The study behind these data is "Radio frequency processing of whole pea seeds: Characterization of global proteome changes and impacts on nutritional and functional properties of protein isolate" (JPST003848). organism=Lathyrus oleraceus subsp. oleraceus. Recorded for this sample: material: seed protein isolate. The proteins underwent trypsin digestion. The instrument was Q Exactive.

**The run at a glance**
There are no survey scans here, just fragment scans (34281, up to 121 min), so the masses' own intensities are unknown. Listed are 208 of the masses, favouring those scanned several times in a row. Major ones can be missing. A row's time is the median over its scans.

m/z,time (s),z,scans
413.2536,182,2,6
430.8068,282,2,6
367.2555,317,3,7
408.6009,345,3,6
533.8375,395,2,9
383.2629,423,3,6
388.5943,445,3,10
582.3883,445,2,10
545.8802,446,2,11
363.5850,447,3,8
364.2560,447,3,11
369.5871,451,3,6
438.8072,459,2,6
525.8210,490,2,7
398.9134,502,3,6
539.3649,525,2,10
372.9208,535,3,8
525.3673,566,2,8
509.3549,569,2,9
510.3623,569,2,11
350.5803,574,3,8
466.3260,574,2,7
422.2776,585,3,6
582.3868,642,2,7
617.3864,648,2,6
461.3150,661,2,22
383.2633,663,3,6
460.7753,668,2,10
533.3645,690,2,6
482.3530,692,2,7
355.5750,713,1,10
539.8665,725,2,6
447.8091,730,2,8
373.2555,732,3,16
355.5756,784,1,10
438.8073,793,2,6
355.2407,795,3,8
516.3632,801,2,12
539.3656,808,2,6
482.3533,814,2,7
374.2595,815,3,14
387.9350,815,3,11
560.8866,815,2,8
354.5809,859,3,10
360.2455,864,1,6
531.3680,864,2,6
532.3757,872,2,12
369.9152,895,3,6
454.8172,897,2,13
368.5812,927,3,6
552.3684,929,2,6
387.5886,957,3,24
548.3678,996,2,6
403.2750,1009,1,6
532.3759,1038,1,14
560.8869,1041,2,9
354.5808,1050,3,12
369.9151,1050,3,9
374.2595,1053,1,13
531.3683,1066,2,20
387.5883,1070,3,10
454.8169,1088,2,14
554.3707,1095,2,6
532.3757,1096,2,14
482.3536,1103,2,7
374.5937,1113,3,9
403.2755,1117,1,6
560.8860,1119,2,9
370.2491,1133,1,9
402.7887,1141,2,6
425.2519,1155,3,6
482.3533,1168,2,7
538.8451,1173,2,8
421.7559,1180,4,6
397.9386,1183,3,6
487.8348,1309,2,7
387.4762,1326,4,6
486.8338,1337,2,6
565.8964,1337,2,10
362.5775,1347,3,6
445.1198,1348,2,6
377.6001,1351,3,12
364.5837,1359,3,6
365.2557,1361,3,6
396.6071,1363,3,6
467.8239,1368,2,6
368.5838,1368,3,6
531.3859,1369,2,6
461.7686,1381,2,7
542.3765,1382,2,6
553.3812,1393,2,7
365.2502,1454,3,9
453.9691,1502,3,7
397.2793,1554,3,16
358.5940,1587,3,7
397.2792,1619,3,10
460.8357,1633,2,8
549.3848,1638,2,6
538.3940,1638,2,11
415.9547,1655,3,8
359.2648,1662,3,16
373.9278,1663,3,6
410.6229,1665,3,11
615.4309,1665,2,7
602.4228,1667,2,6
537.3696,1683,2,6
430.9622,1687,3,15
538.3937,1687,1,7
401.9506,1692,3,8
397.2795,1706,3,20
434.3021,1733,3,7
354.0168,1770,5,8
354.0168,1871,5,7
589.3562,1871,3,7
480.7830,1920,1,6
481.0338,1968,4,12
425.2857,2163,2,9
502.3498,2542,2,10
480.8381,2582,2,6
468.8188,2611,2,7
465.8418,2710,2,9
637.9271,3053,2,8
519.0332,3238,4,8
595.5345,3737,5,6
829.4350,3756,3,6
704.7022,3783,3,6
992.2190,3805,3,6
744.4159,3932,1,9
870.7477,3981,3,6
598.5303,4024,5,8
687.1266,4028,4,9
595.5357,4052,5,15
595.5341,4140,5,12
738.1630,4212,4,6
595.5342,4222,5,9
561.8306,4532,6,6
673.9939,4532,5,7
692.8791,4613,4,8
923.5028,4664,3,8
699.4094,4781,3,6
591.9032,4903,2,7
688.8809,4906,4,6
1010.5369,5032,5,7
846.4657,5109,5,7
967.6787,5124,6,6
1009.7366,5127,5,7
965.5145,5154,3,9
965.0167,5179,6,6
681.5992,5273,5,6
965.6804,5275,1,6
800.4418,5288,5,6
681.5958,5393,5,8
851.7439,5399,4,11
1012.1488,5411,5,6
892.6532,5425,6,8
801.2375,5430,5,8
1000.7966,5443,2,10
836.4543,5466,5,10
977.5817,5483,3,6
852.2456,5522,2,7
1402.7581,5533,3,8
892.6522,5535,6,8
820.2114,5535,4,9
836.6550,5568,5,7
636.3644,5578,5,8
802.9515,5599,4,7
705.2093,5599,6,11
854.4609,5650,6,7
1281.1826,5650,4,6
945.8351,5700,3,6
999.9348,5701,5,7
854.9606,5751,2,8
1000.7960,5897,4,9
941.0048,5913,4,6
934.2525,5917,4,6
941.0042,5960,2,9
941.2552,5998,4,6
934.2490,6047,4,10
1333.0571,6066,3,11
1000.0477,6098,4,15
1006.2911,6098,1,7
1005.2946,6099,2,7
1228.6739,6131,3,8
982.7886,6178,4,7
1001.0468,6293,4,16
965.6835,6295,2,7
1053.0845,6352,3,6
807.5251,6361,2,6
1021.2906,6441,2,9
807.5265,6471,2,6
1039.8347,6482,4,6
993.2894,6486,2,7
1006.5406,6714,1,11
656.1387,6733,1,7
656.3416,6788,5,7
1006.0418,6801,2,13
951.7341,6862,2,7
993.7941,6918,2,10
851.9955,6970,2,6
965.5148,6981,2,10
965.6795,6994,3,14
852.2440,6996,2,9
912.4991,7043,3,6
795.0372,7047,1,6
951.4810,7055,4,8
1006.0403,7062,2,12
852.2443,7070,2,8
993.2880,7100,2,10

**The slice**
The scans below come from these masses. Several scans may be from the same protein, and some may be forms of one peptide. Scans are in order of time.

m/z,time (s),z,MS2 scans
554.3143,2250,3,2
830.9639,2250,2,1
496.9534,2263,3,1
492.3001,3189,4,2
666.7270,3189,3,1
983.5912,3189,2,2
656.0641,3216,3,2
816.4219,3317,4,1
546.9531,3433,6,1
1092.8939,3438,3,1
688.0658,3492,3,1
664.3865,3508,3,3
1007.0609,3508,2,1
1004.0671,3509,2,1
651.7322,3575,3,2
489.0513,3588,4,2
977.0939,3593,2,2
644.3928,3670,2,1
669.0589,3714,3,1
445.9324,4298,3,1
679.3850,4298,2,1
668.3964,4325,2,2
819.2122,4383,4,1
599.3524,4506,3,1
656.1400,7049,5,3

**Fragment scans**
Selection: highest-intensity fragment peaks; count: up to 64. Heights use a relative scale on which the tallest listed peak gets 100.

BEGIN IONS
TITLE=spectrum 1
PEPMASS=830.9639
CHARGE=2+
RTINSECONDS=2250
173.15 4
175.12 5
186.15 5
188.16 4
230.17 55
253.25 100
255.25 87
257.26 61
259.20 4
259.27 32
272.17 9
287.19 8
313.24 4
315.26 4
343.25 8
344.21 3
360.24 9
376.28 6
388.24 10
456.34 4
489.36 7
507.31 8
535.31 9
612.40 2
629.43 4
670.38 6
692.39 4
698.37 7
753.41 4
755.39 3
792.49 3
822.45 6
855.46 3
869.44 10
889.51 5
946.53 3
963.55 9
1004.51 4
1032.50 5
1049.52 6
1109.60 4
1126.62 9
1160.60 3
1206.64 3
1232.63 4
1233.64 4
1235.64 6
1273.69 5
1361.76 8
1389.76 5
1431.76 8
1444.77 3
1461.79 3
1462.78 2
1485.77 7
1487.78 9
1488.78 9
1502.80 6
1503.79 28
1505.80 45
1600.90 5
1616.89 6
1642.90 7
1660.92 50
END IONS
Assignments: [(230.17, "tag ion"), (1660.92, "p"), (388.24, "b2"), (869.44, "b6"), (963.55, "y6"), (360.24, "a2"), (1126.62, "y7"), (535.31, "b3"), (272.17, "y2"), (287.19, "b1"), (1361.76, "a8"), (507.31, "a3"), (698.37, "b4"), (670.38, "a4"), (822.45, "p-NH3²⁺"), (1389.76, "b8"), (1273.69, "y8"), (1032.50, "b7"), (175.12, "y1"), (889.51, "y5-NH3"), (259.20, "a1"), (1109.60, "y7-NH3"), (1004.51, "a7"), (629.43, "y3"), (792.49, "y4"), (946.53, "y6-NH3"), (755.39, "b5"), (612.40, "y3-NH3")]
Top candidate: (+229.16)-GTFYGNYK(+229.16)PR (secure, 99%)
From: Alcohol dehydrogenase 1 (P12886)

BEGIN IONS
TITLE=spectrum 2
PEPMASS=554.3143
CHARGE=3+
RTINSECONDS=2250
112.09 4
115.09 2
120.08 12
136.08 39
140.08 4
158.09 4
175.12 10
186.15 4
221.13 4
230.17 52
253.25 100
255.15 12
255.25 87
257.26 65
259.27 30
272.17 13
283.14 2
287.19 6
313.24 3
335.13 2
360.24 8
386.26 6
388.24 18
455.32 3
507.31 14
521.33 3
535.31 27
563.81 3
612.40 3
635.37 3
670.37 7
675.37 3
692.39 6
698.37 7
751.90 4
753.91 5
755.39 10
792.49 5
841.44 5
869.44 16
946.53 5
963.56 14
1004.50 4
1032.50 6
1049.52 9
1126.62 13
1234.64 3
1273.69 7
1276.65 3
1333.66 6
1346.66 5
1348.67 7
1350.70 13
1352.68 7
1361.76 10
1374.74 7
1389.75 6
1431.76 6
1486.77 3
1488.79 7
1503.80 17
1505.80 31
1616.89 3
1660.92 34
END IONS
Same neutral mass as scan 1, at another charge and at about the same time. The peaks in common include scan 1's b7, b8, y1, y2, y4, y6, y7 and y8.
Assignments: [(230.17, "tag ion"), (136.08, "imm. Y"), (1660.92, "p"), (535.31, "b3"), (388.24, "b2"), (869.44, "b6"), (963.56, "y6"), (507.31, "a3"), (272.17, "y2"), (1126.62, "y7"), (120.08, "imm. F"), (255.15, "y2-NH3"), (175.12, "y1"), (1361.76, "a8"), (755.39, "b5"), (360.24, "a2"), (670.37, "a4"), (698.37, "b4"), (1273.69, "y8"), (1374.74, "y9"), (692.39, "int. GNYK(+229.16)"), (1032.50, "b7"), (1389.75, "b8"), (287.19, "b1"), (792.49, "y4"), (946.53, "y6-NH3"), (841.44, "a6"), (112.09, "imm. R-NH3"), (158.09, "y1-NH3"), (1004.50, "a7"), (563.81, "y7²⁺"), (635.37, "int. NYK(+229.16)"), (612.40, "y3-NH3"), (335.13, "int. YGN")]
Top candidate: (+229.16)-GTFYGNYK(+229.16)PR (secure, 99%)
From: Alcohol dehydrogenase 1 (P12886)

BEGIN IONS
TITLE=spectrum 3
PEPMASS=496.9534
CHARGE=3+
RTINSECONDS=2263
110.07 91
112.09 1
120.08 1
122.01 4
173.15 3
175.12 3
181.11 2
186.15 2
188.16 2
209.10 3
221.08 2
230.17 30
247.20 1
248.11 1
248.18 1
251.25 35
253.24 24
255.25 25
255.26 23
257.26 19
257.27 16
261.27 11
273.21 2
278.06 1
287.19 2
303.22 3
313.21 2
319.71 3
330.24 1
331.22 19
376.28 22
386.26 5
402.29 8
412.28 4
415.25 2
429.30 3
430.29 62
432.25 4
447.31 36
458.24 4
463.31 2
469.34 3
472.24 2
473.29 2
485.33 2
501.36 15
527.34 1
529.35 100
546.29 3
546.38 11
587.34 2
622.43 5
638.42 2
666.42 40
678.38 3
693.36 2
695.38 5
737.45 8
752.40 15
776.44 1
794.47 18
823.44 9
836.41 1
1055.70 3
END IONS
Assignments: [(529.35, "b3"), (110.07, "imm. H"), (430.29, "b2"), (666.42, "b4"), (447.31, "y2"), (230.17, "tag ion"), (376.28, "y1"), (331.22, "b1"), (794.47, "b6"), (501.36, "a3"), (752.40, "y5"), (546.38, "y3"), (823.44, "y6"), (402.29, "a2"), (737.45, "b5"), (695.38, "y4"), (412.28, "b2-H2O"), (303.22, "a1"), (209.10, "int. HA"), (429.30, "y2-H2O"), (472.24, "b7²⁺"), (638.42, "a4"), (181.11, "int. HA-CO"), (278.06, "int. AGC[+45.9877]")]
Top candidate: [+229.1629]-TVVHAGC[+45.9877]VAK[+229.1629] (probable, 90%)
From: Alcohol dehydrogenase 1 (P12886)

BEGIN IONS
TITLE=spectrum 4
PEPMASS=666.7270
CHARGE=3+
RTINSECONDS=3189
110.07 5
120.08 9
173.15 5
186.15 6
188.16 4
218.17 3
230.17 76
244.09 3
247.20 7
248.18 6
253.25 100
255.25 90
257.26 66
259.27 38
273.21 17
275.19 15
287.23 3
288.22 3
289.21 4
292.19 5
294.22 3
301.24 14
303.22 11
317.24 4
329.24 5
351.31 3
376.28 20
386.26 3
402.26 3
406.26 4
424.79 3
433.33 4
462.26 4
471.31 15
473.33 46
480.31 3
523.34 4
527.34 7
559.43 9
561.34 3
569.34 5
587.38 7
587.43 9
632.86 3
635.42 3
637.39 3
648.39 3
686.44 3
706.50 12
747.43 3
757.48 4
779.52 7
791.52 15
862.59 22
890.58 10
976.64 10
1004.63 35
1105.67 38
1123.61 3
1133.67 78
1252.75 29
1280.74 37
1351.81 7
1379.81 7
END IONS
Assignments: [(1133.67, "b6"), (230.17, "tag ion"), (473.33, "y2"), (1105.67, "a6"), (1280.74, "b7"), (1004.63, "b5"), (1252.75, "a7"), (862.59, "a4"), (376.28, "y1"), (791.52, "b3"), (706.50, "a2"), (890.58, "b4"), (976.64, "a5"), (120.08, "imm. F"), (587.43, "b1"), (559.43, "a1"), (587.38, "y3"), (294.22, "b1²⁺")]
Top candidate: (+229.16)-K(+229.16)FGVNEFMNPK(+229.16) (probable, 90%)
From: a variant or close relative of Alcohol dehydrogenase 1 (P12886)

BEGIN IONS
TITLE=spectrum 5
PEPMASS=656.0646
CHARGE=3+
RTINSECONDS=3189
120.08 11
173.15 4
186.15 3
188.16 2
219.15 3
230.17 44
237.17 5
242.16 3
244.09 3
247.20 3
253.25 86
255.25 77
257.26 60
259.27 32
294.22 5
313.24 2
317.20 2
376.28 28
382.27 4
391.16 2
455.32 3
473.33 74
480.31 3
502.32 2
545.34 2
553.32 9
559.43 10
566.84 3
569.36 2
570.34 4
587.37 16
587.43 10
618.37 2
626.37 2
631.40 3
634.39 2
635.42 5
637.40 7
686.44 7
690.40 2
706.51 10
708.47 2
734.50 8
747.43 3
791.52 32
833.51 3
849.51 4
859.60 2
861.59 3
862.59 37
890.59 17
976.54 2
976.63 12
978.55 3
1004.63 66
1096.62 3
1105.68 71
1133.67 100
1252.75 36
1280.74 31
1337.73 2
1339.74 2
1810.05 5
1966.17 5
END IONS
Assignments: [(1133.67, "b6"), (473.33, "y2"), (1105.68, "a6"), (1004.63, "b5"), (230.17, "tag ion"), (862.59, "a4"), (1252.75, "a7"), (791.52, "b3"), (1280.74, "b7"), (376.28, "y1"), (890.59, "b4"), (587.37, "y3"), (976.63, "a5"), (120.08, "imm. F"), (706.51, "a2"), (587.43, "b1"), (559.43, "a1"), (734.50, "b2"), (686.44, "y4"), (237.17, "y2²⁺"), (1966.17, "p"), (294.22, "b1²⁺"), (570.34, "y3-NH3"), (244.09, "int. NE"), (747.43, "b9²⁺"), (455.32, "y2-H2O"), (833.51, "y5"), (690.40, "b8²⁺"), (569.36, "y3-H2O"), (391.16, "int. NEF")]
Top candidate: (+229.16)-K(+229.16)FGVNEFVNPK(+229.16) (secure, 99%)
From: Alcohol dehydrogenase 1 (P12886)

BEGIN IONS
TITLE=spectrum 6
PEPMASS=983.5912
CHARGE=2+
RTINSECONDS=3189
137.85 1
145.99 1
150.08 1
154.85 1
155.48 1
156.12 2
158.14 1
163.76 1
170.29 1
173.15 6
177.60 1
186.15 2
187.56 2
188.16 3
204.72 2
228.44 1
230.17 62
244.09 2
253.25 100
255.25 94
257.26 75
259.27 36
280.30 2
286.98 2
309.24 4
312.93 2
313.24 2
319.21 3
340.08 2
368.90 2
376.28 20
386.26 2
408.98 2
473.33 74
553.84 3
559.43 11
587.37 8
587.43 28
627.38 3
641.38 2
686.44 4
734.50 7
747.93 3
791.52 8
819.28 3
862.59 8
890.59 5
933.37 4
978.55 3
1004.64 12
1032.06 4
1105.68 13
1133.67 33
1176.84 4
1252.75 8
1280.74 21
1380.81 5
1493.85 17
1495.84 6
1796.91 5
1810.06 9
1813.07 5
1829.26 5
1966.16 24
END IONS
The same neutral mass as scan 5, at another charge and at about the same time. Shared peaks include scan 5's b4, b5, b6, b7, y1, y2, y3 and y4.
Assignments: [(473.33, "y2"), (230.17, "tag ion"), (1133.67, "b6"), (587.43, "b1"), (1280.74, "b7"), (376.28, "y1"), (1493.85, "b9"), (1105.68, "a6"), (1004.64, "b5"), (559.43, "a1"), (587.37, "y3"), (791.52, "b3"), (1252.75, "a7"), (734.50, "b2"), (890.59, "b4"), (686.44, "y4")]
Top candidate: (+229.16)-K(+229.16)FGVNEFVNPK(+229.16) (secure, 99%)
From: Alcohol dehydrogenase 1 (P12886)

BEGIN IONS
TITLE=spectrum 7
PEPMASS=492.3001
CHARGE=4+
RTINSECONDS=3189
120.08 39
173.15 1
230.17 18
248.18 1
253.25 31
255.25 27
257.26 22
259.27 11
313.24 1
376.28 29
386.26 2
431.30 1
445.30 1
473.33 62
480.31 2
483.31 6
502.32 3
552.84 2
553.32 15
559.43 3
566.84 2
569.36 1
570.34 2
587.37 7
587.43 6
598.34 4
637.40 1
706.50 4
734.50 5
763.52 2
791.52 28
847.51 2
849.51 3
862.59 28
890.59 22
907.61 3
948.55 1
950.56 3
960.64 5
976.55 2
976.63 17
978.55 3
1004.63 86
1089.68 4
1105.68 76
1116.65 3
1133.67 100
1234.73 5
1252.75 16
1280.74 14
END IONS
The same neutral mass as scan 5, in a different charge state and at about the same time. Shared peaks include scan 5's b3, b4, b5, b6, b7, y1, y2 and y3.
Assignments: [(1133.67, "b6"), (1004.63, "b5"), (1105.68, "a6"), (473.33, "y2"), (120.08, "imm. F"), (376.28, "y1"), (791.52, "b3"), (862.59, "a4"), (890.59, "b4"), (230.17, "tag ion"), (976.63, "a5"), (1252.75, "a7"), (1280.74, "b7"), (587.37, "y3"), (587.43, "b1"), (734.50, "b2"), (706.50, "a2"), (559.43, "a1"), (1116.65, "b6-NH3"), (763.52, "a3"), (570.34, "y3-NH3"), (569.36, "y3-H2O")]
Top candidate: (+229.16)-K(+229.16)FGVNEFVNPK(+229.16) (secure, 99%)
From: Alcohol dehydrogenase 1 (P12886)

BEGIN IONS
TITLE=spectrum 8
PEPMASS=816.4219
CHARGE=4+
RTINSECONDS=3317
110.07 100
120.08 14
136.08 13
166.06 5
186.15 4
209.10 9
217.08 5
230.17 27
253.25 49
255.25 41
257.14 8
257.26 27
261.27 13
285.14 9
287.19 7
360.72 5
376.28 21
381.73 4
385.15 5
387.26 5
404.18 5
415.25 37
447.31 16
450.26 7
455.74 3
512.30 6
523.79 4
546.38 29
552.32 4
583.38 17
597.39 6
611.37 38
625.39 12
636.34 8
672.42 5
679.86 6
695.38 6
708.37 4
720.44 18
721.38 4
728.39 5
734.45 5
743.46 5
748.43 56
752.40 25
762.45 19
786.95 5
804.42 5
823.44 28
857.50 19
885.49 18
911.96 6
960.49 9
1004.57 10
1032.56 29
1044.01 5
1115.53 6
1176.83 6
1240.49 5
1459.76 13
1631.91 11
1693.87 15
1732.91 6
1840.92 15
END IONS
Compared with scan 3, the neutral mass is about 1773.82 Da heavier. Shared peaks include scan 3's y1, y2, y3, y4, y5 and y6.
Assignments: [(110.07, "imm. H"), (748.43, "b5"), (611.37, "b4"), (415.25, "b2"), (1032.56, "b7"), (546.38, "y3"), (823.44, "y6"), (230.17, "tag ion"), (752.40, "y5"), (376.28, "y1"), (857.50, "a6"), (720.44, "a5"), (885.49, "b6"), (583.38, "a4"), (447.31, "y2"), (1693.87, "b14-H2O"), (1840.92, "b15"), (120.08, "imm. F"), (1459.76, "b12-H2O"), (136.08, "imm. Y"), (1004.57, "a7"), (960.49, "y7"), (285.14, "int. HF"), (209.10, "int. HA"), (257.14, "int. HF-CO"), (636.34, "b10-H2O²⁺"), (287.19, "b1"), (911.96, "b15-H2O²⁺"), (512.30, "b3"), (695.38, "y4"), (679.86, "b11-H2O²⁺"), (804.42, "b13-NH3²⁺"), (387.26, "a2"), (1044.01, "b17-H2O²⁺"), (217.08, "int. SE")]
Top candidate: [+229.1629]-GQPVHHFVGTSTFSEYTVVHAGC[+45.9877]VAK[+229.1629] (probable, 90%)
From: Alcohol dehydrogenase 1 (P12886)

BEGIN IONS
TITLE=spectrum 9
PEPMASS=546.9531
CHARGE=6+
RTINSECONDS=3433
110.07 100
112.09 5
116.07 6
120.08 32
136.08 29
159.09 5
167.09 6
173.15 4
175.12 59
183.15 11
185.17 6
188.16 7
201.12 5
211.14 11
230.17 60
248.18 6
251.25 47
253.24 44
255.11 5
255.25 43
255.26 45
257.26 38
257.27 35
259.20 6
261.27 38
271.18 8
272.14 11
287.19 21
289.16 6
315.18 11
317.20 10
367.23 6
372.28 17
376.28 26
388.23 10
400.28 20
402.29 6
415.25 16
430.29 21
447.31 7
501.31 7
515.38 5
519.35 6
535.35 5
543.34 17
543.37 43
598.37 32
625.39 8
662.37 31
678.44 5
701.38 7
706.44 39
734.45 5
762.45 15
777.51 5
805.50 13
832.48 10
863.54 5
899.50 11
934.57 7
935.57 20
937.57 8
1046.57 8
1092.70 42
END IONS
Assignments: [(110.07, "imm. H"), (230.17, "tag ion"), (120.08, "imm. F"), (136.08, "imm. Y"), (376.28, "y1"), (287.19, "b1"), (430.29, "y2-NH3"), (415.25, "b2"), (762.45, "b5"), (899.50, "b6"), (625.39, "b4"), (1046.57, "b7"), (447.31, "y2"), (259.20, "a1"), (734.45, "a5")]
Top candidate: [+229.1629]-GQPIHHFVGTSTFSEYTVVHAGC[+45.9877]VAK[+229.1629] (probable, 90%)
From: a variant or close relative of Alcohol dehydrogenase 1 (P12886)

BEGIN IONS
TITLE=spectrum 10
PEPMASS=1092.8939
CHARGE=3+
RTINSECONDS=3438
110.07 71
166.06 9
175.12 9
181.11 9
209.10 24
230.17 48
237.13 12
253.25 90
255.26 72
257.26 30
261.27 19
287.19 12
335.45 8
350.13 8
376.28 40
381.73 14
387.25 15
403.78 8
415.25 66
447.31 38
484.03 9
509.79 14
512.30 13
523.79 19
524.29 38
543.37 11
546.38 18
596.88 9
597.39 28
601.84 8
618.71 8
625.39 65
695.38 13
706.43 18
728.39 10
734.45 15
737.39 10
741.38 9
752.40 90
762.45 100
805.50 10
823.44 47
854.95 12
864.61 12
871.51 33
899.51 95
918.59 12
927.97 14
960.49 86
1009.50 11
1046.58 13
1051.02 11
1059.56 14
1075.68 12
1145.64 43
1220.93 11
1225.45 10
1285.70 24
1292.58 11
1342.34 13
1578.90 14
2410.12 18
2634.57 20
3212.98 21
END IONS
Same neutral mass as scan 9, in a different charge state and at about the same time. Shared peaks include scan 9's b1, b2, b4, b5, b6, b7, y1 and y2.
Assignments: [(762.45, "b5"), (899.51, "b6"), (752.40, "y5"), (960.49, "y7"), (110.07, "imm. H"), (415.25, "b2"), (625.39, "b4"), (230.17, "tag ion"), (823.44, "y6"), (1145.64, "b8"), (376.28, "y1"), (447.31, "y2"), (871.51, "a6"), (597.39, "a4"), (209.10, "int. HA"), (1285.70, "b10-H2O"), (523.79, "b7²⁺"), (546.38, "y3"), (734.45, "a5"), (387.25, "a2"), (927.97, "b15²⁺"), (381.73, "b5²⁺"), (1059.56, "y8"), (512.30, "b3"), (695.38, "y4"), (1046.58, "b7"), (237.13, "int. VH"), (287.19, "b1"), (1009.50, "b16²⁺"), (1051.02, "b17-H2O²⁺"), (737.39, "b12-H2O²⁺"), (181.11, "int. HA-CO"), (601.84, "b9²⁺")]
Top candidate: [+229.1629]-GQPIHHFVGTSTFSEYTVVHAGC[+45.9877]VAK[+229.1629] (probable, 90%)
From: a variant or close relative of Alcohol dehydrogenase 1 (P12886)

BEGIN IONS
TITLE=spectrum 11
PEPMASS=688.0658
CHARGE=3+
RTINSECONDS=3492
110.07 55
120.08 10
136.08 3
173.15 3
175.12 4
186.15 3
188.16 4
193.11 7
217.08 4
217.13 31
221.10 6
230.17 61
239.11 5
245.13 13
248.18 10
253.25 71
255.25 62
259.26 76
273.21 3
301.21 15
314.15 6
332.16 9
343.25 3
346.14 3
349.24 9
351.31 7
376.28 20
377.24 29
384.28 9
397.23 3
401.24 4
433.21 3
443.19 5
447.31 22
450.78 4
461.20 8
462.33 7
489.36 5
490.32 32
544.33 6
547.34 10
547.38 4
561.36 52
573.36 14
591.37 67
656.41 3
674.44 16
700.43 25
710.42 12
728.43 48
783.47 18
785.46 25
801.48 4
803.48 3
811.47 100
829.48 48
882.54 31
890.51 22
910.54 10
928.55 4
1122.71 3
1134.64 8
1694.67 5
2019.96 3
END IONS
Assignments: [(811.47, "b5-H2O"), (591.37, "b3"), (230.17, "tag ion"), (110.07, "imm. H"), (561.36, "y3"), (829.48, "b5"), (728.43, "b4"), (490.32, "b2"), (217.13, "int. PF-CO"), (377.24, "b1"), (700.43, "a4"), (890.51, "y6"), (447.31, "y2"), (674.44, "y4"), (573.36, "b3-H2O"), (245.13, "int. PF"), (710.42, "b4-H2O"), (910.54, "b6-H2O"), (120.08, "imm. F"), (349.24, "a1"), (332.16, "int. PFS"), (1134.64, "y8"), (461.20, "int. PFSE"), (462.33, "a2"), (544.33, "y3-NH3"), (314.15, "int. PFS-H2O"), (221.10, "int. TH-H2O"), (239.11, "int. TH"), (217.08, "int. SE"), (928.55, "b6"), (801.48, "a5"), (803.48, "y5")]
Top candidate: (+229.16)-FITHTVPFSEINK(+229.16)A (secure, 99%)
From: Alcohol dehydrogenase 1 (P12886)

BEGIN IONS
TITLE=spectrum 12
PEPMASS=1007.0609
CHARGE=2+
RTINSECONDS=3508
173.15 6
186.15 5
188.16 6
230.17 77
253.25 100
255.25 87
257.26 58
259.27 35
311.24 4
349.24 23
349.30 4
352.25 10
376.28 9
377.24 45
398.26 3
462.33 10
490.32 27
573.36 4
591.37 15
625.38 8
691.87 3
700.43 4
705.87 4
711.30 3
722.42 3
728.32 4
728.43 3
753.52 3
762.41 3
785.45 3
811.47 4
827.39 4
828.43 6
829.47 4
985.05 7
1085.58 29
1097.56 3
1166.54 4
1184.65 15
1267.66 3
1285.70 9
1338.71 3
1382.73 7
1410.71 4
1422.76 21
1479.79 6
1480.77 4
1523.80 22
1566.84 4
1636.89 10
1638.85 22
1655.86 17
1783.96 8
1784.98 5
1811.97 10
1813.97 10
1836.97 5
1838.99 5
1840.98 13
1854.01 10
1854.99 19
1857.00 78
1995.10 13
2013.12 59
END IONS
Against scan 11, the neutral mass is about 49.07 Da lighter. Recurring here: that scan's b1, b2, b3, b4 and b5. Shifted by that mass: scan 11's y8 to 1085.58 (y7 here).
Assignments: [(230.17, "tag ion"), (2013.12, "p"), (377.24, "b1"), (1085.58, "y7"), (490.32, "b2"), (349.24, "a1"), (1523.80, "b11"), (1422.76, "y10"), (1184.65, "y8"), (591.37, "b3"), (1636.89, "y12"), (462.33, "a2"), (1285.70, "y9"), (376.28, "y1"), (1382.73, "a10"), (705.87, "b10²⁺"), (573.36, "b3-H2O"), (829.47, "b5"), (700.43, "a4"), (1410.71, "b10"), (811.47, "b5-H2O"), (728.43, "b4"), (762.41, "b11²⁺")]
Top candidate: (+229.16)-FITHTVPFSEINK(+229.16) and a sodium ion in place of a proton (+21.982 Da), position not fixed by the fragments (probable, 90%)
From: Alcohol dehydrogenase 1 (P12886)

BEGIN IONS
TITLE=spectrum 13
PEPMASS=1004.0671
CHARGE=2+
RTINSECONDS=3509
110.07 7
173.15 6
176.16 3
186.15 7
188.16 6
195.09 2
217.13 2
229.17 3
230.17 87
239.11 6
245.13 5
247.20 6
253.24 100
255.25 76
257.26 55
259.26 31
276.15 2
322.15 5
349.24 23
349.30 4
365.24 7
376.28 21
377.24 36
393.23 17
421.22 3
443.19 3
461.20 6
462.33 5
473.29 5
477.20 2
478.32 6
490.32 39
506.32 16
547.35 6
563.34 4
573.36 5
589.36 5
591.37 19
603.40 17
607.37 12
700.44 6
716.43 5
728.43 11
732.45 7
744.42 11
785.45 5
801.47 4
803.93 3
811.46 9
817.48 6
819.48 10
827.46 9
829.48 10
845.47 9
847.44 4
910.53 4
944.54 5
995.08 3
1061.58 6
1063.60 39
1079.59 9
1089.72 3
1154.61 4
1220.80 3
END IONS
Assignments: [(230.17, "tag ion"), (1063.60, "y7"), (490.32, "b2"), (377.24, "b1"), (349.24, "a1"), (376.28, "y1"), (591.37, "b3"), (603.40, "y3"), (744.42, "b4"), (819.48, "y5"), (827.46, "b5-H2O"), (845.47, "b5"), (110.07, "imm. H"), (732.45, "y4"), (461.20, "int. PFSE"), (817.48, "a5"), (716.43, "a4"), (462.33, "a2"), (944.54, "b6"), (573.36, "b3-H2O"), (473.29, "y2-NH3"), (801.47, "y5-H2O")]
Top candidate: (+229.16)-FITH(+15.99)TVPFSEINK(+229.16) (outside chance, 35%); (+229.16)-FITHTVP(+15.99)FSEINK(+229.16) (outside chance, 10%); something unlisted (uncertain, 55%)
Positional isomers that this scan does not fully resolve.
From: Alcohol dehydrogenase 1 (P12886), if the peptide is right

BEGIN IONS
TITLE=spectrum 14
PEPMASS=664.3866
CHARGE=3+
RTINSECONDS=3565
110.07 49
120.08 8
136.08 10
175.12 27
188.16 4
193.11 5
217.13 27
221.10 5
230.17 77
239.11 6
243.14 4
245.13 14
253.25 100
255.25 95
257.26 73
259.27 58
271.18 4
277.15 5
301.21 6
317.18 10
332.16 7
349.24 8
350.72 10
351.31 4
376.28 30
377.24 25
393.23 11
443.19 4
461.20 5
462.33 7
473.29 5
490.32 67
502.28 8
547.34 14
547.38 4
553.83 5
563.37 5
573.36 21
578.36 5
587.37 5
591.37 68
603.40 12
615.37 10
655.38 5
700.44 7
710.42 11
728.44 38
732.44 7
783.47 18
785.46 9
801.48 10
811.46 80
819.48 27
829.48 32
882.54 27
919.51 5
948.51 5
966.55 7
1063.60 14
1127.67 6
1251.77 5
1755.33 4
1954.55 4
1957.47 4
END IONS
Against scan 12, this peptide measures about 21.97 Da lighter. Shared peaks include scan 12's b1, b2, b3, b5 and y1. Shifted by that mass: that scan's y7 to 1063.60.
Assignments: [(811.46, "b5-H2O"), (230.17, "tag ion"), (591.37, "b3"), (490.32, "b2"), (110.07, "imm. H"), (829.48, "b5"), (376.28, "y1"), (217.13, "int. PF-CO"), (819.48, "y5"), (377.24, "b1"), (573.36, "b3-H2O"), (1063.60, "y7"), (245.13, "int. PF"), (603.40, "y3"), (710.42, "b4-H2O"), (801.48, "a5"), (349.24, "a1"), (120.08, "imm. F"), (332.16, "int. PFS"), (462.33, "a2"), (966.55, "y6"), (732.44, "y4"), (239.11, "int. TH"), (473.29, "y2-NH3"), (563.37, "a3"), (221.10, "int. TH-H2O"), (461.20, "int. PFSE")]
Top candidate: (+229.16)-FITHTVPFSEINK(+229.16) (secure, 99%)
From: Alcohol dehydrogenase 1 (P12886)

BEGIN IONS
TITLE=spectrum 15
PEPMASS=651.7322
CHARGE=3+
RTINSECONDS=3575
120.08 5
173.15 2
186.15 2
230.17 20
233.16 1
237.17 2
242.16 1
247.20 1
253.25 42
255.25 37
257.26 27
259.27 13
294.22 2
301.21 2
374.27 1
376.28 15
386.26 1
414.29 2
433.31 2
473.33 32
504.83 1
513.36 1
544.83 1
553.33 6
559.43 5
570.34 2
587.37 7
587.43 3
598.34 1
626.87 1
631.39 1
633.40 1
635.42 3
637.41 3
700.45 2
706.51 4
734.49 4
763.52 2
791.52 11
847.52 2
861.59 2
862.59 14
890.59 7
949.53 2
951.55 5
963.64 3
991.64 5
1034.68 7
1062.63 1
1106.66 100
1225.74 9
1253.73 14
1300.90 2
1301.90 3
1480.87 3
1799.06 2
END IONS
Assignments: [(1106.66, "b6"), (473.33, "y2"), (230.17, "tag ion"), (376.28, "y1"), (862.59, "a4"), (1253.73, "b7"), (791.52, "b3"), (1225.74, "a7"), (890.59, "b4"), (587.37, "y3"), (559.43, "a1"), (991.64, "b5"), (120.08, "imm. F"), (706.51, "a2"), (734.49, "b2"), (587.43, "b1"), (963.64, "a5"), (237.17, "y2²⁺"), (763.52, "a3"), (294.22, "b1²⁺"), (570.34, "y3-NH3"), (847.52, "y5"), (700.45, "y4"), (544.83, "b6-H2O²⁺")]
Top candidate: (+229.16)-K(+229.16)FGVTDFINPK(+229.16) (secure, 99%)
From: a variant or close relative of Alcohol dehydrogenase 1 (P12886)

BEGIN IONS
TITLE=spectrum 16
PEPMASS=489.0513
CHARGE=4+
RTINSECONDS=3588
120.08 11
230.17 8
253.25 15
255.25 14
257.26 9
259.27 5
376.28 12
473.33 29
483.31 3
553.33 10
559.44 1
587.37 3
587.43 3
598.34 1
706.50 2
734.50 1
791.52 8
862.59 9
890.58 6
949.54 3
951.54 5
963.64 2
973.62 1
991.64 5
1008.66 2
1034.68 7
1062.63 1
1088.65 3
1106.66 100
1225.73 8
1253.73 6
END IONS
Same neutral mass as scan 15, at another charge and at about the same time. Shared peaks include that scan's b3, b4, b5, b6, b7, y1, y2 and y3.
Assignments: [(1106.66, "b6"), (473.33, "y2"), (376.28, "y1"), (120.08, "imm. F"), (862.59, "a4"), (791.52, "b3"), (1225.73, "a7"), (230.17, "tag ion"), (890.58, "b4"), (1253.73, "b7"), (991.64, "b5"), (1088.65, "b6-H2O"), (587.43, "b1"), (587.37, "y3"), (963.64, "a5"), (706.50, "a2"), (734.50, "b2"), (559.44, "a1"), (973.62, "b5-H2O")]
Top candidate: (+229.16)-K(+229.16)FGVTDFINPK(+229.16) (secure, 99%)
From: a variant or close relative of Alcohol dehydrogenase 1 (P12886)

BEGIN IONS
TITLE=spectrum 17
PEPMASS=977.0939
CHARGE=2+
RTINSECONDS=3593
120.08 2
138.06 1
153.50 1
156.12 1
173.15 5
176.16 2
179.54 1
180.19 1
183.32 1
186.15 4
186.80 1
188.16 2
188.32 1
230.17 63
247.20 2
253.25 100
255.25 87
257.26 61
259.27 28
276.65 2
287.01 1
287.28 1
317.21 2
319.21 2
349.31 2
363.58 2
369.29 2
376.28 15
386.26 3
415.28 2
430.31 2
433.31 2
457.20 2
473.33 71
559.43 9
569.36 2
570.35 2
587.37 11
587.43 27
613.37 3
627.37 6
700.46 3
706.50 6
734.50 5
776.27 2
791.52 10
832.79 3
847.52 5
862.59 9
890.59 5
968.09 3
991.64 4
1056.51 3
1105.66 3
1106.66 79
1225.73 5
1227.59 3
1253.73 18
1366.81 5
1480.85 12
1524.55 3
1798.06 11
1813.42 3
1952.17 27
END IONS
The same neutral mass as scan 15, at another charge and at about the same time. Shared peaks include that scan's b5, b6, b7, y1, y2, y3, y4 and y5.
Assignments: [(1106.66, "b6"), (473.33, "y2"), (230.17, "tag ion"), (587.43, "b1"), (1253.73, "b7"), (376.28, "y1"), (1480.85, "b9"), (587.37, "y3"), (791.52, "b3"), (862.59, "a4"), (559.43, "a1"), (627.37, "b7²⁺"), (706.50, "a2"), (734.50, "b2"), (890.59, "b4"), (1366.81, "b8"), (847.52, "y5"), (1225.73, "a7"), (991.64, "b5"), (968.09, "p-H2O²⁺"), (700.46, "y4"), (569.36, "y3-H2O"), (570.35, "y3-NH3"), (120.08, "imm. F")]
Top candidate: (+229.16)-K(+229.16)FGVTDFINPK(+229.16) (secure, 99%)
From: a variant or close relative of Alcohol dehydrogenase 1 (P12886)

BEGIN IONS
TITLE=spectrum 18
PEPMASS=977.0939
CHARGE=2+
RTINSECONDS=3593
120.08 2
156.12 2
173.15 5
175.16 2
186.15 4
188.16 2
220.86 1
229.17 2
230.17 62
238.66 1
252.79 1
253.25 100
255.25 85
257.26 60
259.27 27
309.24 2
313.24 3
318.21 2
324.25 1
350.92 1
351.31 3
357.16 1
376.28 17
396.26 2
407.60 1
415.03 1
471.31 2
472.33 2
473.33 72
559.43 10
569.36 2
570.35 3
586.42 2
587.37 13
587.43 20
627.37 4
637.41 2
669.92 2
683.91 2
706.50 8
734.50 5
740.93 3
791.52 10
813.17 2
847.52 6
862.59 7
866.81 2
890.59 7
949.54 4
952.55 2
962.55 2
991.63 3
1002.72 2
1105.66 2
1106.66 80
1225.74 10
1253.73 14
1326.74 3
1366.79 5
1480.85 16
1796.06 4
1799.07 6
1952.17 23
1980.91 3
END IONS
Same precursor as scan 17 and at about the same time. Recurring here: scan 17's b6, b7, b7²⁺, b9, y1, y2, y3 and y5.
Assignments: [(1106.66, "b6"), (473.33, "y2"), (230.17, "tag ion"), (587.43, "b1"), (376.28, "y1"), (1480.85, "b9"), (1253.73, "b7"), (587.37, "y3"), (1225.74, "a7"), (559.43, "a1"), (791.52, "b3"), (706.50, "a2"), (890.59, "b4"), (862.59, "a4"), (847.52, "y5"), (734.50, "b2"), (627.37, "b7²⁺"), (570.35, "y3-NH3"), (740.93, "b9²⁺"), (991.63, "b5"), (569.36, "y3-H2O"), (962.55, "y6"), (683.91, "b8²⁺"), (120.08, "imm. F")]
Top candidate: (+229.16)-K(+229.16)FGVTDFINPK(+229.16) (secure, 99%)
From: a variant or close relative of Alcohol dehydrogenase 1 (P12886)

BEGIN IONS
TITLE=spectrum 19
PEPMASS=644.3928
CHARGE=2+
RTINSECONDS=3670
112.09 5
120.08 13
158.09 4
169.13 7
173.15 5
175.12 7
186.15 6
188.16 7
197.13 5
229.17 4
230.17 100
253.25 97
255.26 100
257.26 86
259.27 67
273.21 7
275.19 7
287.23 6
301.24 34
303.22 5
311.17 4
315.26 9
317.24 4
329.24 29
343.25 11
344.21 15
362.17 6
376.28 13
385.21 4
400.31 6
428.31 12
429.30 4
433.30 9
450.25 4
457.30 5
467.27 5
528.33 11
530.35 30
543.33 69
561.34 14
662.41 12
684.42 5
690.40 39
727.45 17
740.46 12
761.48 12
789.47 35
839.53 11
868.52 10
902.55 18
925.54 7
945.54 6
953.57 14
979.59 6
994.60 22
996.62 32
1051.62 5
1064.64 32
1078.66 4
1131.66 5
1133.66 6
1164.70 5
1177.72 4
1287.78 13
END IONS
Assignments: [(230.17, "tag ion"), (727.45, "b5"), (561.34, "y5"), (1287.78, "p"), (343.25, "b1"), (315.26, "a1"), (175.12, "y1"), (945.54, "y9"), (112.09, "imm. R-NH3"), (158.09, "y1-NH3")]
Top candidate: (+229.16)-IIGVDLVSSR (probable, 90%)
From: Alcohol dehydrogenase 1 (P12886)

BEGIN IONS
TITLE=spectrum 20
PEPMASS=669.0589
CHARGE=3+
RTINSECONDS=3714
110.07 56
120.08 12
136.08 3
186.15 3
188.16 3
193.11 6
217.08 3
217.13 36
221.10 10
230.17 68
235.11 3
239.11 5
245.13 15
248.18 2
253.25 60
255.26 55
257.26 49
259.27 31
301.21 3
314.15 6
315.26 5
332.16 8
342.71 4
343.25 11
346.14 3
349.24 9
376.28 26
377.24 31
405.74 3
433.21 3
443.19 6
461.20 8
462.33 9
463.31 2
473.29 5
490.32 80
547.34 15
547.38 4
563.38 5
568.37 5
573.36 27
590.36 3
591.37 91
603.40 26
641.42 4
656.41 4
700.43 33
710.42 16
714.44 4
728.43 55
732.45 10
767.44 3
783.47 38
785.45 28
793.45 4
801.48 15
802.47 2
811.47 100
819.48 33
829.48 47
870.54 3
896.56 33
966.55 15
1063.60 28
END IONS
Assignments: [(811.47, "b5-H2O"), (591.37, "b3"), (490.32, "b2"), (230.17, "tag ion"), (110.07, "imm. H"), (728.43, "b4"), (829.48, "b5"), (217.13, "int. PF-CO"), (819.48, "y5"), (700.43, "a4"), (377.24, "b1"), (1063.60, "y7"), (573.36, "b3-H2O"), (376.28, "y1"), (603.40, "y3"), (710.42, "b4-H2O"), (245.13, "int. PF"), (801.48, "a5"), (966.55, "y6"), (120.08, "imm. F"), (732.45, "y4"), (221.10, "int. TH-H2O"), (349.24, "a1"), (462.33, "a2"), (332.16, "int. PFS"), (461.20, "int. PFSE"), (314.15, "int. PFS-H2O"), (473.29, "y2-NH3"), (563.38, "a3"), (239.11, "int. TH"), (714.44, "y4-H2O"), (217.08, "int. SE"), (235.11, "int. FS")]
Top candidate: (+229.16)-FITHTIPFSEINK(+229.16) (secure, 99%)
From: a variant or close relative of Alcohol dehydrogenase 1 (P12886)

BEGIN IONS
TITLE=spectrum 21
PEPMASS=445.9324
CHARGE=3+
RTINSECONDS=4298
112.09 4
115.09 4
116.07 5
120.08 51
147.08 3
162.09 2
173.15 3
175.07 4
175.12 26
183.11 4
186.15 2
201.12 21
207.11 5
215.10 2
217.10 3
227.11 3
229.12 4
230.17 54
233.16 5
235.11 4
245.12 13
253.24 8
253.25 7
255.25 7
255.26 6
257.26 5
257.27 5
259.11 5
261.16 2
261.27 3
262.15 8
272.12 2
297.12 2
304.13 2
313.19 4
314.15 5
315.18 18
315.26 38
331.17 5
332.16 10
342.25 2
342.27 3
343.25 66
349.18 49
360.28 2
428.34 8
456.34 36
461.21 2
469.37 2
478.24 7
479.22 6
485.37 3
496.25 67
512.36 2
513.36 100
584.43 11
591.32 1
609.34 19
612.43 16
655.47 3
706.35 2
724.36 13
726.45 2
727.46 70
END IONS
Assignments: [(513.36, "b3"), (727.46, "b5"), (496.25, "y4"), (343.25, "b1"), (230.17, "tag ion"), (120.08, "imm. F"), (349.18, "y3"), (315.26, "a1"), (456.34, "b2"), (175.12, "y1"), (201.12, "int. DL-CO"), (609.34, "y5"), (612.43, "b4"), (724.36, "y6"), (245.12, "y2-NH3"), (584.43, "a4"), (332.16, "y3-NH3"), (428.34, "a2"), (262.15, "y2"), (478.24, "y4-H2O"), (479.22, "y4-NH3"), (233.16, "int. LF-CO"), (331.17, "y3-H2O"), (207.11, "int. FS-CO"), (175.07, "int. SS"), (229.12, "int. DL"), (112.09, "imm. R-NH3"), (235.11, "int. FS"), (217.10, "int. FS-H2O"), (147.08, "int. SS-CO"), (485.37, "a3"), (706.35, "y6-H2O"), (272.12, "int. GVD"), (261.16, "int. LF"), (215.10, "int. VD"), (591.32, "y5-H2O")]
Top candidate: (+229.16)-IIGVDLFSSR (secure, 99%)
From: a variant or close relative of Alcohol dehydrogenase 1 (P12886)

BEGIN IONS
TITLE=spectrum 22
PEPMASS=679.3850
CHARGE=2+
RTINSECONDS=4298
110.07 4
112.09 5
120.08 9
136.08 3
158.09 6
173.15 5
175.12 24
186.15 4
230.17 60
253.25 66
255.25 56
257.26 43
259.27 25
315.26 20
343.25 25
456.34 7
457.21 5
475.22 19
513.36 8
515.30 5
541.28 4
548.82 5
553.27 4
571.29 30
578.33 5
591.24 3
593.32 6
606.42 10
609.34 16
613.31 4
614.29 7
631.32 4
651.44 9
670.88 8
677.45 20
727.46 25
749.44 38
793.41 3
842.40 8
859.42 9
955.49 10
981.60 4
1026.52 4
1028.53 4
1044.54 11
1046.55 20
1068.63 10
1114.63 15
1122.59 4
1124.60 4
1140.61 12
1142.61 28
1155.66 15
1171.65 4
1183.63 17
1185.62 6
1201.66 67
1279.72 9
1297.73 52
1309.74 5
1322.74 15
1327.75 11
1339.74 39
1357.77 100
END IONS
Assignments: [(1357.77, "p"), (230.17, "tag ion"), (749.44, "b5"), (343.25, "b1"), (175.12, "y1"), (315.26, "a1"), (609.34, "y5"), (120.08, "imm. F"), (513.36, "b3"), (670.88, "p-NH3²⁺"), (456.34, "b2"), (158.09, "y1-NH3"), (112.09, "imm. R-NH3")]
Top candidate: (+229.16)-IIGVDLFSSR and a sodium ion in place of a proton (+21.982 Da), position not fixed by the fragments (uncertain, 40%); something unlisted (uncertain, 60%)
From: a variant or close relative of Alcohol dehydrogenase 1 (P12886), if the peptide is right

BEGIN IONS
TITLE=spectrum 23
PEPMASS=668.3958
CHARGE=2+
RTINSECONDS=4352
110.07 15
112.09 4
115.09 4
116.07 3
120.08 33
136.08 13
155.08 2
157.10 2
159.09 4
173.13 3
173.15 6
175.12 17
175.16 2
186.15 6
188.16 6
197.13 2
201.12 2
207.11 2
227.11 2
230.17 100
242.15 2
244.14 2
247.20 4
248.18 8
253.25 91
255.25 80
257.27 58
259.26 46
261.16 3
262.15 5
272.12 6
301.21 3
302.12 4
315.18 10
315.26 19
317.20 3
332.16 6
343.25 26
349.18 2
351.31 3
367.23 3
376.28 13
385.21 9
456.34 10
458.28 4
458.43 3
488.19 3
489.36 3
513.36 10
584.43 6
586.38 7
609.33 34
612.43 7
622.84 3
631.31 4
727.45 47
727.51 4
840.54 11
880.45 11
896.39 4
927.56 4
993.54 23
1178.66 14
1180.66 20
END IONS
Same neutral mass as scan 21, at another charge. Shared peaks include scan 21's b2, b3, b4, b5, y1, y2, y3 and y5.
Assignments: [(230.17, "tag ion"), (727.45, "b5"), (609.33, "y5"), (120.08, "imm. F"), (343.25, "b1"), (993.54, "y9"), (315.26, "a1"), (175.12, "y1"), (880.45, "y8"), (840.54, "b6"), (456.34, "b2"), (513.36, "b3"), (385.21, "int. IGVD"), (612.43, "b4"), (332.16, "y3-NH3"), (272.12, "int. GVD"), (584.43, "a4"), (262.15, "y2"), (112.09, "imm. R-NH3"), (349.18, "y3"), (244.14, "y2-H2O")]
Top candidate: (+229.16)-IIGVDLFSSR (secure, 99%)
From: a variant or close relative of Alcohol dehydrogenase 1 (P12886)

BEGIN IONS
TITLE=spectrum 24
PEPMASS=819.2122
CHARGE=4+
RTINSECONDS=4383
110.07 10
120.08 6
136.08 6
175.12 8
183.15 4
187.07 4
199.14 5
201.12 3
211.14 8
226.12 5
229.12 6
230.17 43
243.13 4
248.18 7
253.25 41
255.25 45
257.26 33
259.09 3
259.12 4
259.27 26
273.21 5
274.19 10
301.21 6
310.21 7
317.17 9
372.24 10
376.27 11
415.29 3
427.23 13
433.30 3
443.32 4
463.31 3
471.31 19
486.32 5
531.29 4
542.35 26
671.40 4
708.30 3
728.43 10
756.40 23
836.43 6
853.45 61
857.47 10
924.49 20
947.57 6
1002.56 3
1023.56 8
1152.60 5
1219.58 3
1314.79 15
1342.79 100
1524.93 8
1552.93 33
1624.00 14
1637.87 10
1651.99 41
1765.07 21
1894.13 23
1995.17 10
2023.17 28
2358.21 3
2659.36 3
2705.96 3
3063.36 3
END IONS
Assignments: [(1342.79, "b9"), (853.45, "y8"), (230.17, "tag ion"), (1651.99, "b12"), (1552.93, "b11"), (2023.17, "b15"), (542.35, "b4"), (756.40, "y7"), (1894.13, "b14"), (1765.07, "b13"), (924.49, "y9"), (471.31, "b3"), (1314.79, "a9"), (1624.00, "a12"), (427.23, "y8²⁺"), (857.47, "b6"), (1995.17, "a15"), (728.43, "b5"), (372.24, "b2"), (274.19, "y2"), (1524.93, "a11"), (1023.56, "y10"), (211.14, "int. PL"), (175.12, "y1"), (310.21, "int. PLV"), (836.43, "y8-NH3"), (301.21, "b1"), (229.12, "int. EV"), (947.57, "b14²⁺"), (486.32, "int. AGK(+229.16)"), (1152.60, "y11"), (226.12, "int. PQ"), (273.21, "a1"), (531.29, "y5"), (243.13, "int. IE"), (183.15, "int. PL-CO"), (443.32, "a3"), (415.29, "int. GK(+229.16)"), (201.12, "int. EV-CO"), (259.09, "int. EE")]
Top candidate: (+229.16)-AAVAWEAGK(+229.16)PLVIEEVEVAPPQAGEVR (secure, 99%)
From: Alcohol dehydrogenase 1 (P12886)

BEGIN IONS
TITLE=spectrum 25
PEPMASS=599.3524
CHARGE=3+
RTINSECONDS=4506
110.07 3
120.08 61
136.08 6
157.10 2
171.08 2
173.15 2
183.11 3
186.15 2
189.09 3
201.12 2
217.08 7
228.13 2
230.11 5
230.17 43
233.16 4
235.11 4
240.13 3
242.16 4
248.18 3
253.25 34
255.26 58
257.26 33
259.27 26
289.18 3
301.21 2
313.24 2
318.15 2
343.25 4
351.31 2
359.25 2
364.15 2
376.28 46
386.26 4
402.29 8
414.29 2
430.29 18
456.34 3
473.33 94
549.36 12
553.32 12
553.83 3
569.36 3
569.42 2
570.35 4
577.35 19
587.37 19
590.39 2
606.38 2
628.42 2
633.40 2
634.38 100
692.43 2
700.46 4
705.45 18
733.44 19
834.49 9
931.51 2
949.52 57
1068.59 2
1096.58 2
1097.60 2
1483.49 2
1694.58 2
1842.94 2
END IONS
Relative to scan 17, the neutral mass is about 157.14 Da lighter. The peaks in common include scan 17's y1, y2, y3 and y4. Shifted by that mass: scan 17's b1 to 430.29, b2 to 577.35, b3 to 634.38, b4 to 733.44, b5 to 834.49.
Assignments: [(634.38, "b3"), (473.33, "y2"), (120.08, "imm. F"), (949.52, "b6"), (376.28, "y1"), (230.17, "tag ion"), (577.35, "b2"), (587.37, "y3"), (733.44, "b4"), (705.45, "a4"), (430.29, "b1"), (549.36, "a2"), (834.49, "b5"), (402.29, "a1"), (217.08, "int. TD"), (570.35, "y3-NH3"), (700.46, "y4"), (569.36, "y3-H2O"), (183.11, "int. VT-H2O"), (289.18, "b2²⁺"), (189.09, "int. TD-CO"), (606.38, "a3"), (1096.58, "b7"), (364.15, "int. TDF"), (931.51, "b6-H2O"), (201.12, "int. VT"), (157.10, "int. GV"), (228.13, "int. IN"), (1068.59, "a7"), (359.25, "y1-NH3")]
Top candidate: (+229.16)-K(+72.02)FGVTDFINPK(+229.16) (favoured, 75%); something unlisted (outside chance, 25%)
From: a variant or close relative of Alcohol dehydrogenase 1 (P12886), if the peptide is right

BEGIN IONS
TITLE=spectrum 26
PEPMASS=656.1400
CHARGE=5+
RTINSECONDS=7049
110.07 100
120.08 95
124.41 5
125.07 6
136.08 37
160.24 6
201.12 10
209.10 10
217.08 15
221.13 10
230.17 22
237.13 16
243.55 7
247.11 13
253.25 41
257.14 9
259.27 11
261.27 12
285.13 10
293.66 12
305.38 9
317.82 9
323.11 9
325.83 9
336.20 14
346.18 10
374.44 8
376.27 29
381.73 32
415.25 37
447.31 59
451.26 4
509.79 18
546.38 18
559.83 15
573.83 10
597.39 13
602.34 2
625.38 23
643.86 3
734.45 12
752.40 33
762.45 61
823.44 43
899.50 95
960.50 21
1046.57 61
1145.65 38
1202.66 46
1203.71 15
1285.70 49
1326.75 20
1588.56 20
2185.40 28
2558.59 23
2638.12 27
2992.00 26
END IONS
The same neutral mass as scan 10, at another charge, but 60 min later. Recurring here: that scan's b7, b8, y1, y2, y3, y5, y6 and y7.
Assignments: [(110.07, "imm. H"), (120.08, "imm. F"), (899.50, "b6"), (762.45, "b5"), (1046.57, "b7"), (447.31, "y2"), (1285.70, "b10-H2O"), (1202.66, "b9"), (823.44, "y6"), (1145.65, "b8"), (415.25, "b2"), (136.08, "imm. Y"), (752.40, "y5"), (381.73, "b5²⁺"), (376.27, "y1"), (625.38, "b4"), (230.17, "tag ion"), (960.50, "y7"), (546.38, "y3"), (237.13, "int. VH"), (217.08, "int. SE"), (336.20, "int. VVH"), (597.39, "a4"), (734.45, "a5"), (209.10, "int. HA"), (285.13, "int. HF"), (201.12, "int. TV"), (257.14, "int. HF-CO")]
Top candidate: [+229.1629]-GQPIHHFVGTSTFSEYTVVHAGC[+45.9877]VAK[+229.1629] (probable, 90%)
From: a variant or close relative of Alcohol dehydrogenase 1 (P12886)

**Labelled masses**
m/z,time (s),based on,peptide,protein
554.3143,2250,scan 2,(+229.16)-GTFYGNYK(+229.16)PR,Alcohol dehydrogenase 1 (P12886)
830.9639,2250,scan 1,(+229.16)-GTFYGNYK(+229.16)PR,Alcohol dehydrogenase 1 (P12886)
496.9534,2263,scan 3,[+229.1629]-TVVHAGC[+45.9877]VAK[+229.1629],Alcohol dehydrogenase 1 (P12886)
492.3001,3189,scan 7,(+229.16)-K(+229.16)FGVNEFVNPK(+229.16),Alcohol dehydrogenase 1 (P12886)
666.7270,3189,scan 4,(+229.16)-K(+229.16)FGVNEFMNPK(+229.16),a variant or close relative of Alcohol dehydrogenase 1 (P12886)
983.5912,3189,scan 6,(+229.16)-K(+229.16)FGVNEFVNPK(+229.16),Alcohol dehydrogenase 1 (P12886)
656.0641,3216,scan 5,(+229.16)-K(+229.16)FGVNEFVNPK(+229.16),Alcohol dehydrogenase 1 (P12886)
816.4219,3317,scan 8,[+229.1629]-GQPVHHFVGTSTFSEYTVVHAGC[+45.9877]VAK[+229.1629],Alcohol dehydrogenase 1 (P12886)
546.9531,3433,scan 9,[+229.1629]-GQPIHHFVGTSTFSEYTVVHAGC[+45.9877]VAK[+229.1629],a variant or close relative of Alcohol dehydrogenase 1 (P12886)
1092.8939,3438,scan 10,[+229.1629]-GQPIHHFVGTSTFSEYTVVHAGC[+45.9877]VAK[+229.1629],a variant or close relative of Alcohol dehydrogenase 1 (P12886)
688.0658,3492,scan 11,(+229.16)-FITHTVPFSEINK(+229.16)A,Alcohol dehydrogenase 1 (P12886)
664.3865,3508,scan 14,(+229.16)-FITHTVPFSEINK(+229.16),Alcohol dehydrogenase 1 (P12886)
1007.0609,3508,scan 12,(+229.16)-FITHTVPFSEINK(+229.16) with a sodium ion in place of a proton (+21.982 Da); the site is not settled,Alcohol dehydrogenase 1 (P12886)
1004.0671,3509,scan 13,(+229.16)-FITH(+15.99)TVPFSEINK(+229.16) (only a guess),"Alcohol dehydrogenase 1 (P12886), if the peptide is right"
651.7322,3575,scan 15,(+229.16)-K(+229.16)FGVTDFINPK(+229.16),a variant or close relative of Alcohol dehydrogenase 1 (P12886)
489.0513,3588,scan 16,(+229.16)-K(+229.16)FGVTDFINPK(+229.16),a variant or close relative of Alcohol dehydrogenase 1 (P12886)
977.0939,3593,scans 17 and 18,(+229.16)-K(+229.16)FGVTDFINPK(+229.16),a variant or close relative of Alcohol dehydrogenase 1 (P12886)
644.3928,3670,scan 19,(+229.16)-IIGVDLVSSR,Alcohol dehydrogenase 1 (P12886)
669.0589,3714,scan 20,(+229.16)-FITHTIPFSEINK(+229.16),a variant or close relative of Alcohol dehydrogenase 1 (P12886)
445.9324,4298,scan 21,(+229.16)-IIGVDLFSSR,a variant or close relative of Alcohol dehydrogenase 1 (P12886)
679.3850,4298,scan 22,(+229.16)-IIGVDLFSSR with a sodium ion in place of a proton (+21.982 Da); the site is not settled (only a guess),"a variant or close relative of Alcohol dehydrogenase 1 (P12886), if the peptide is right"
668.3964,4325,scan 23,(+229.16)-IIGVDLFSSR,a variant or close relative of Alcohol dehydrogenase 1 (P12886)
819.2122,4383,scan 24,(+229.16)-AAVAWEAGK(+229.16)PLVIEEVEVAPPQAGEVR,Alcohol dehydrogenase 1 (P12886)
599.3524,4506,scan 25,(+229.16)-K(+72.02)FGVTDFINPK(+229.16) (uncertain),"a variant or close relative of Alcohol dehydrogenase 1 (P12886), if the peptide is right"
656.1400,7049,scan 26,[+229.1629]-GQPIHHFVGTSTFSEYTVVHAGC[+45.9877]VAK[+229.1629],a variant or close relative of Alcohol dehydrogenase 1 (P12886)

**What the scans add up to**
- Scans 1, 2, 3, 4, 5, 6, 7, 8, 9, 10, 11, 12, 14, 15, 16, 17, 18, 19, 20, 21, 23, 24 and 26: 13 peptides of Alcohol dehydrogenase 1 (P12886) or of its close relatives. Scans 13, 22 and 25 may belong here too.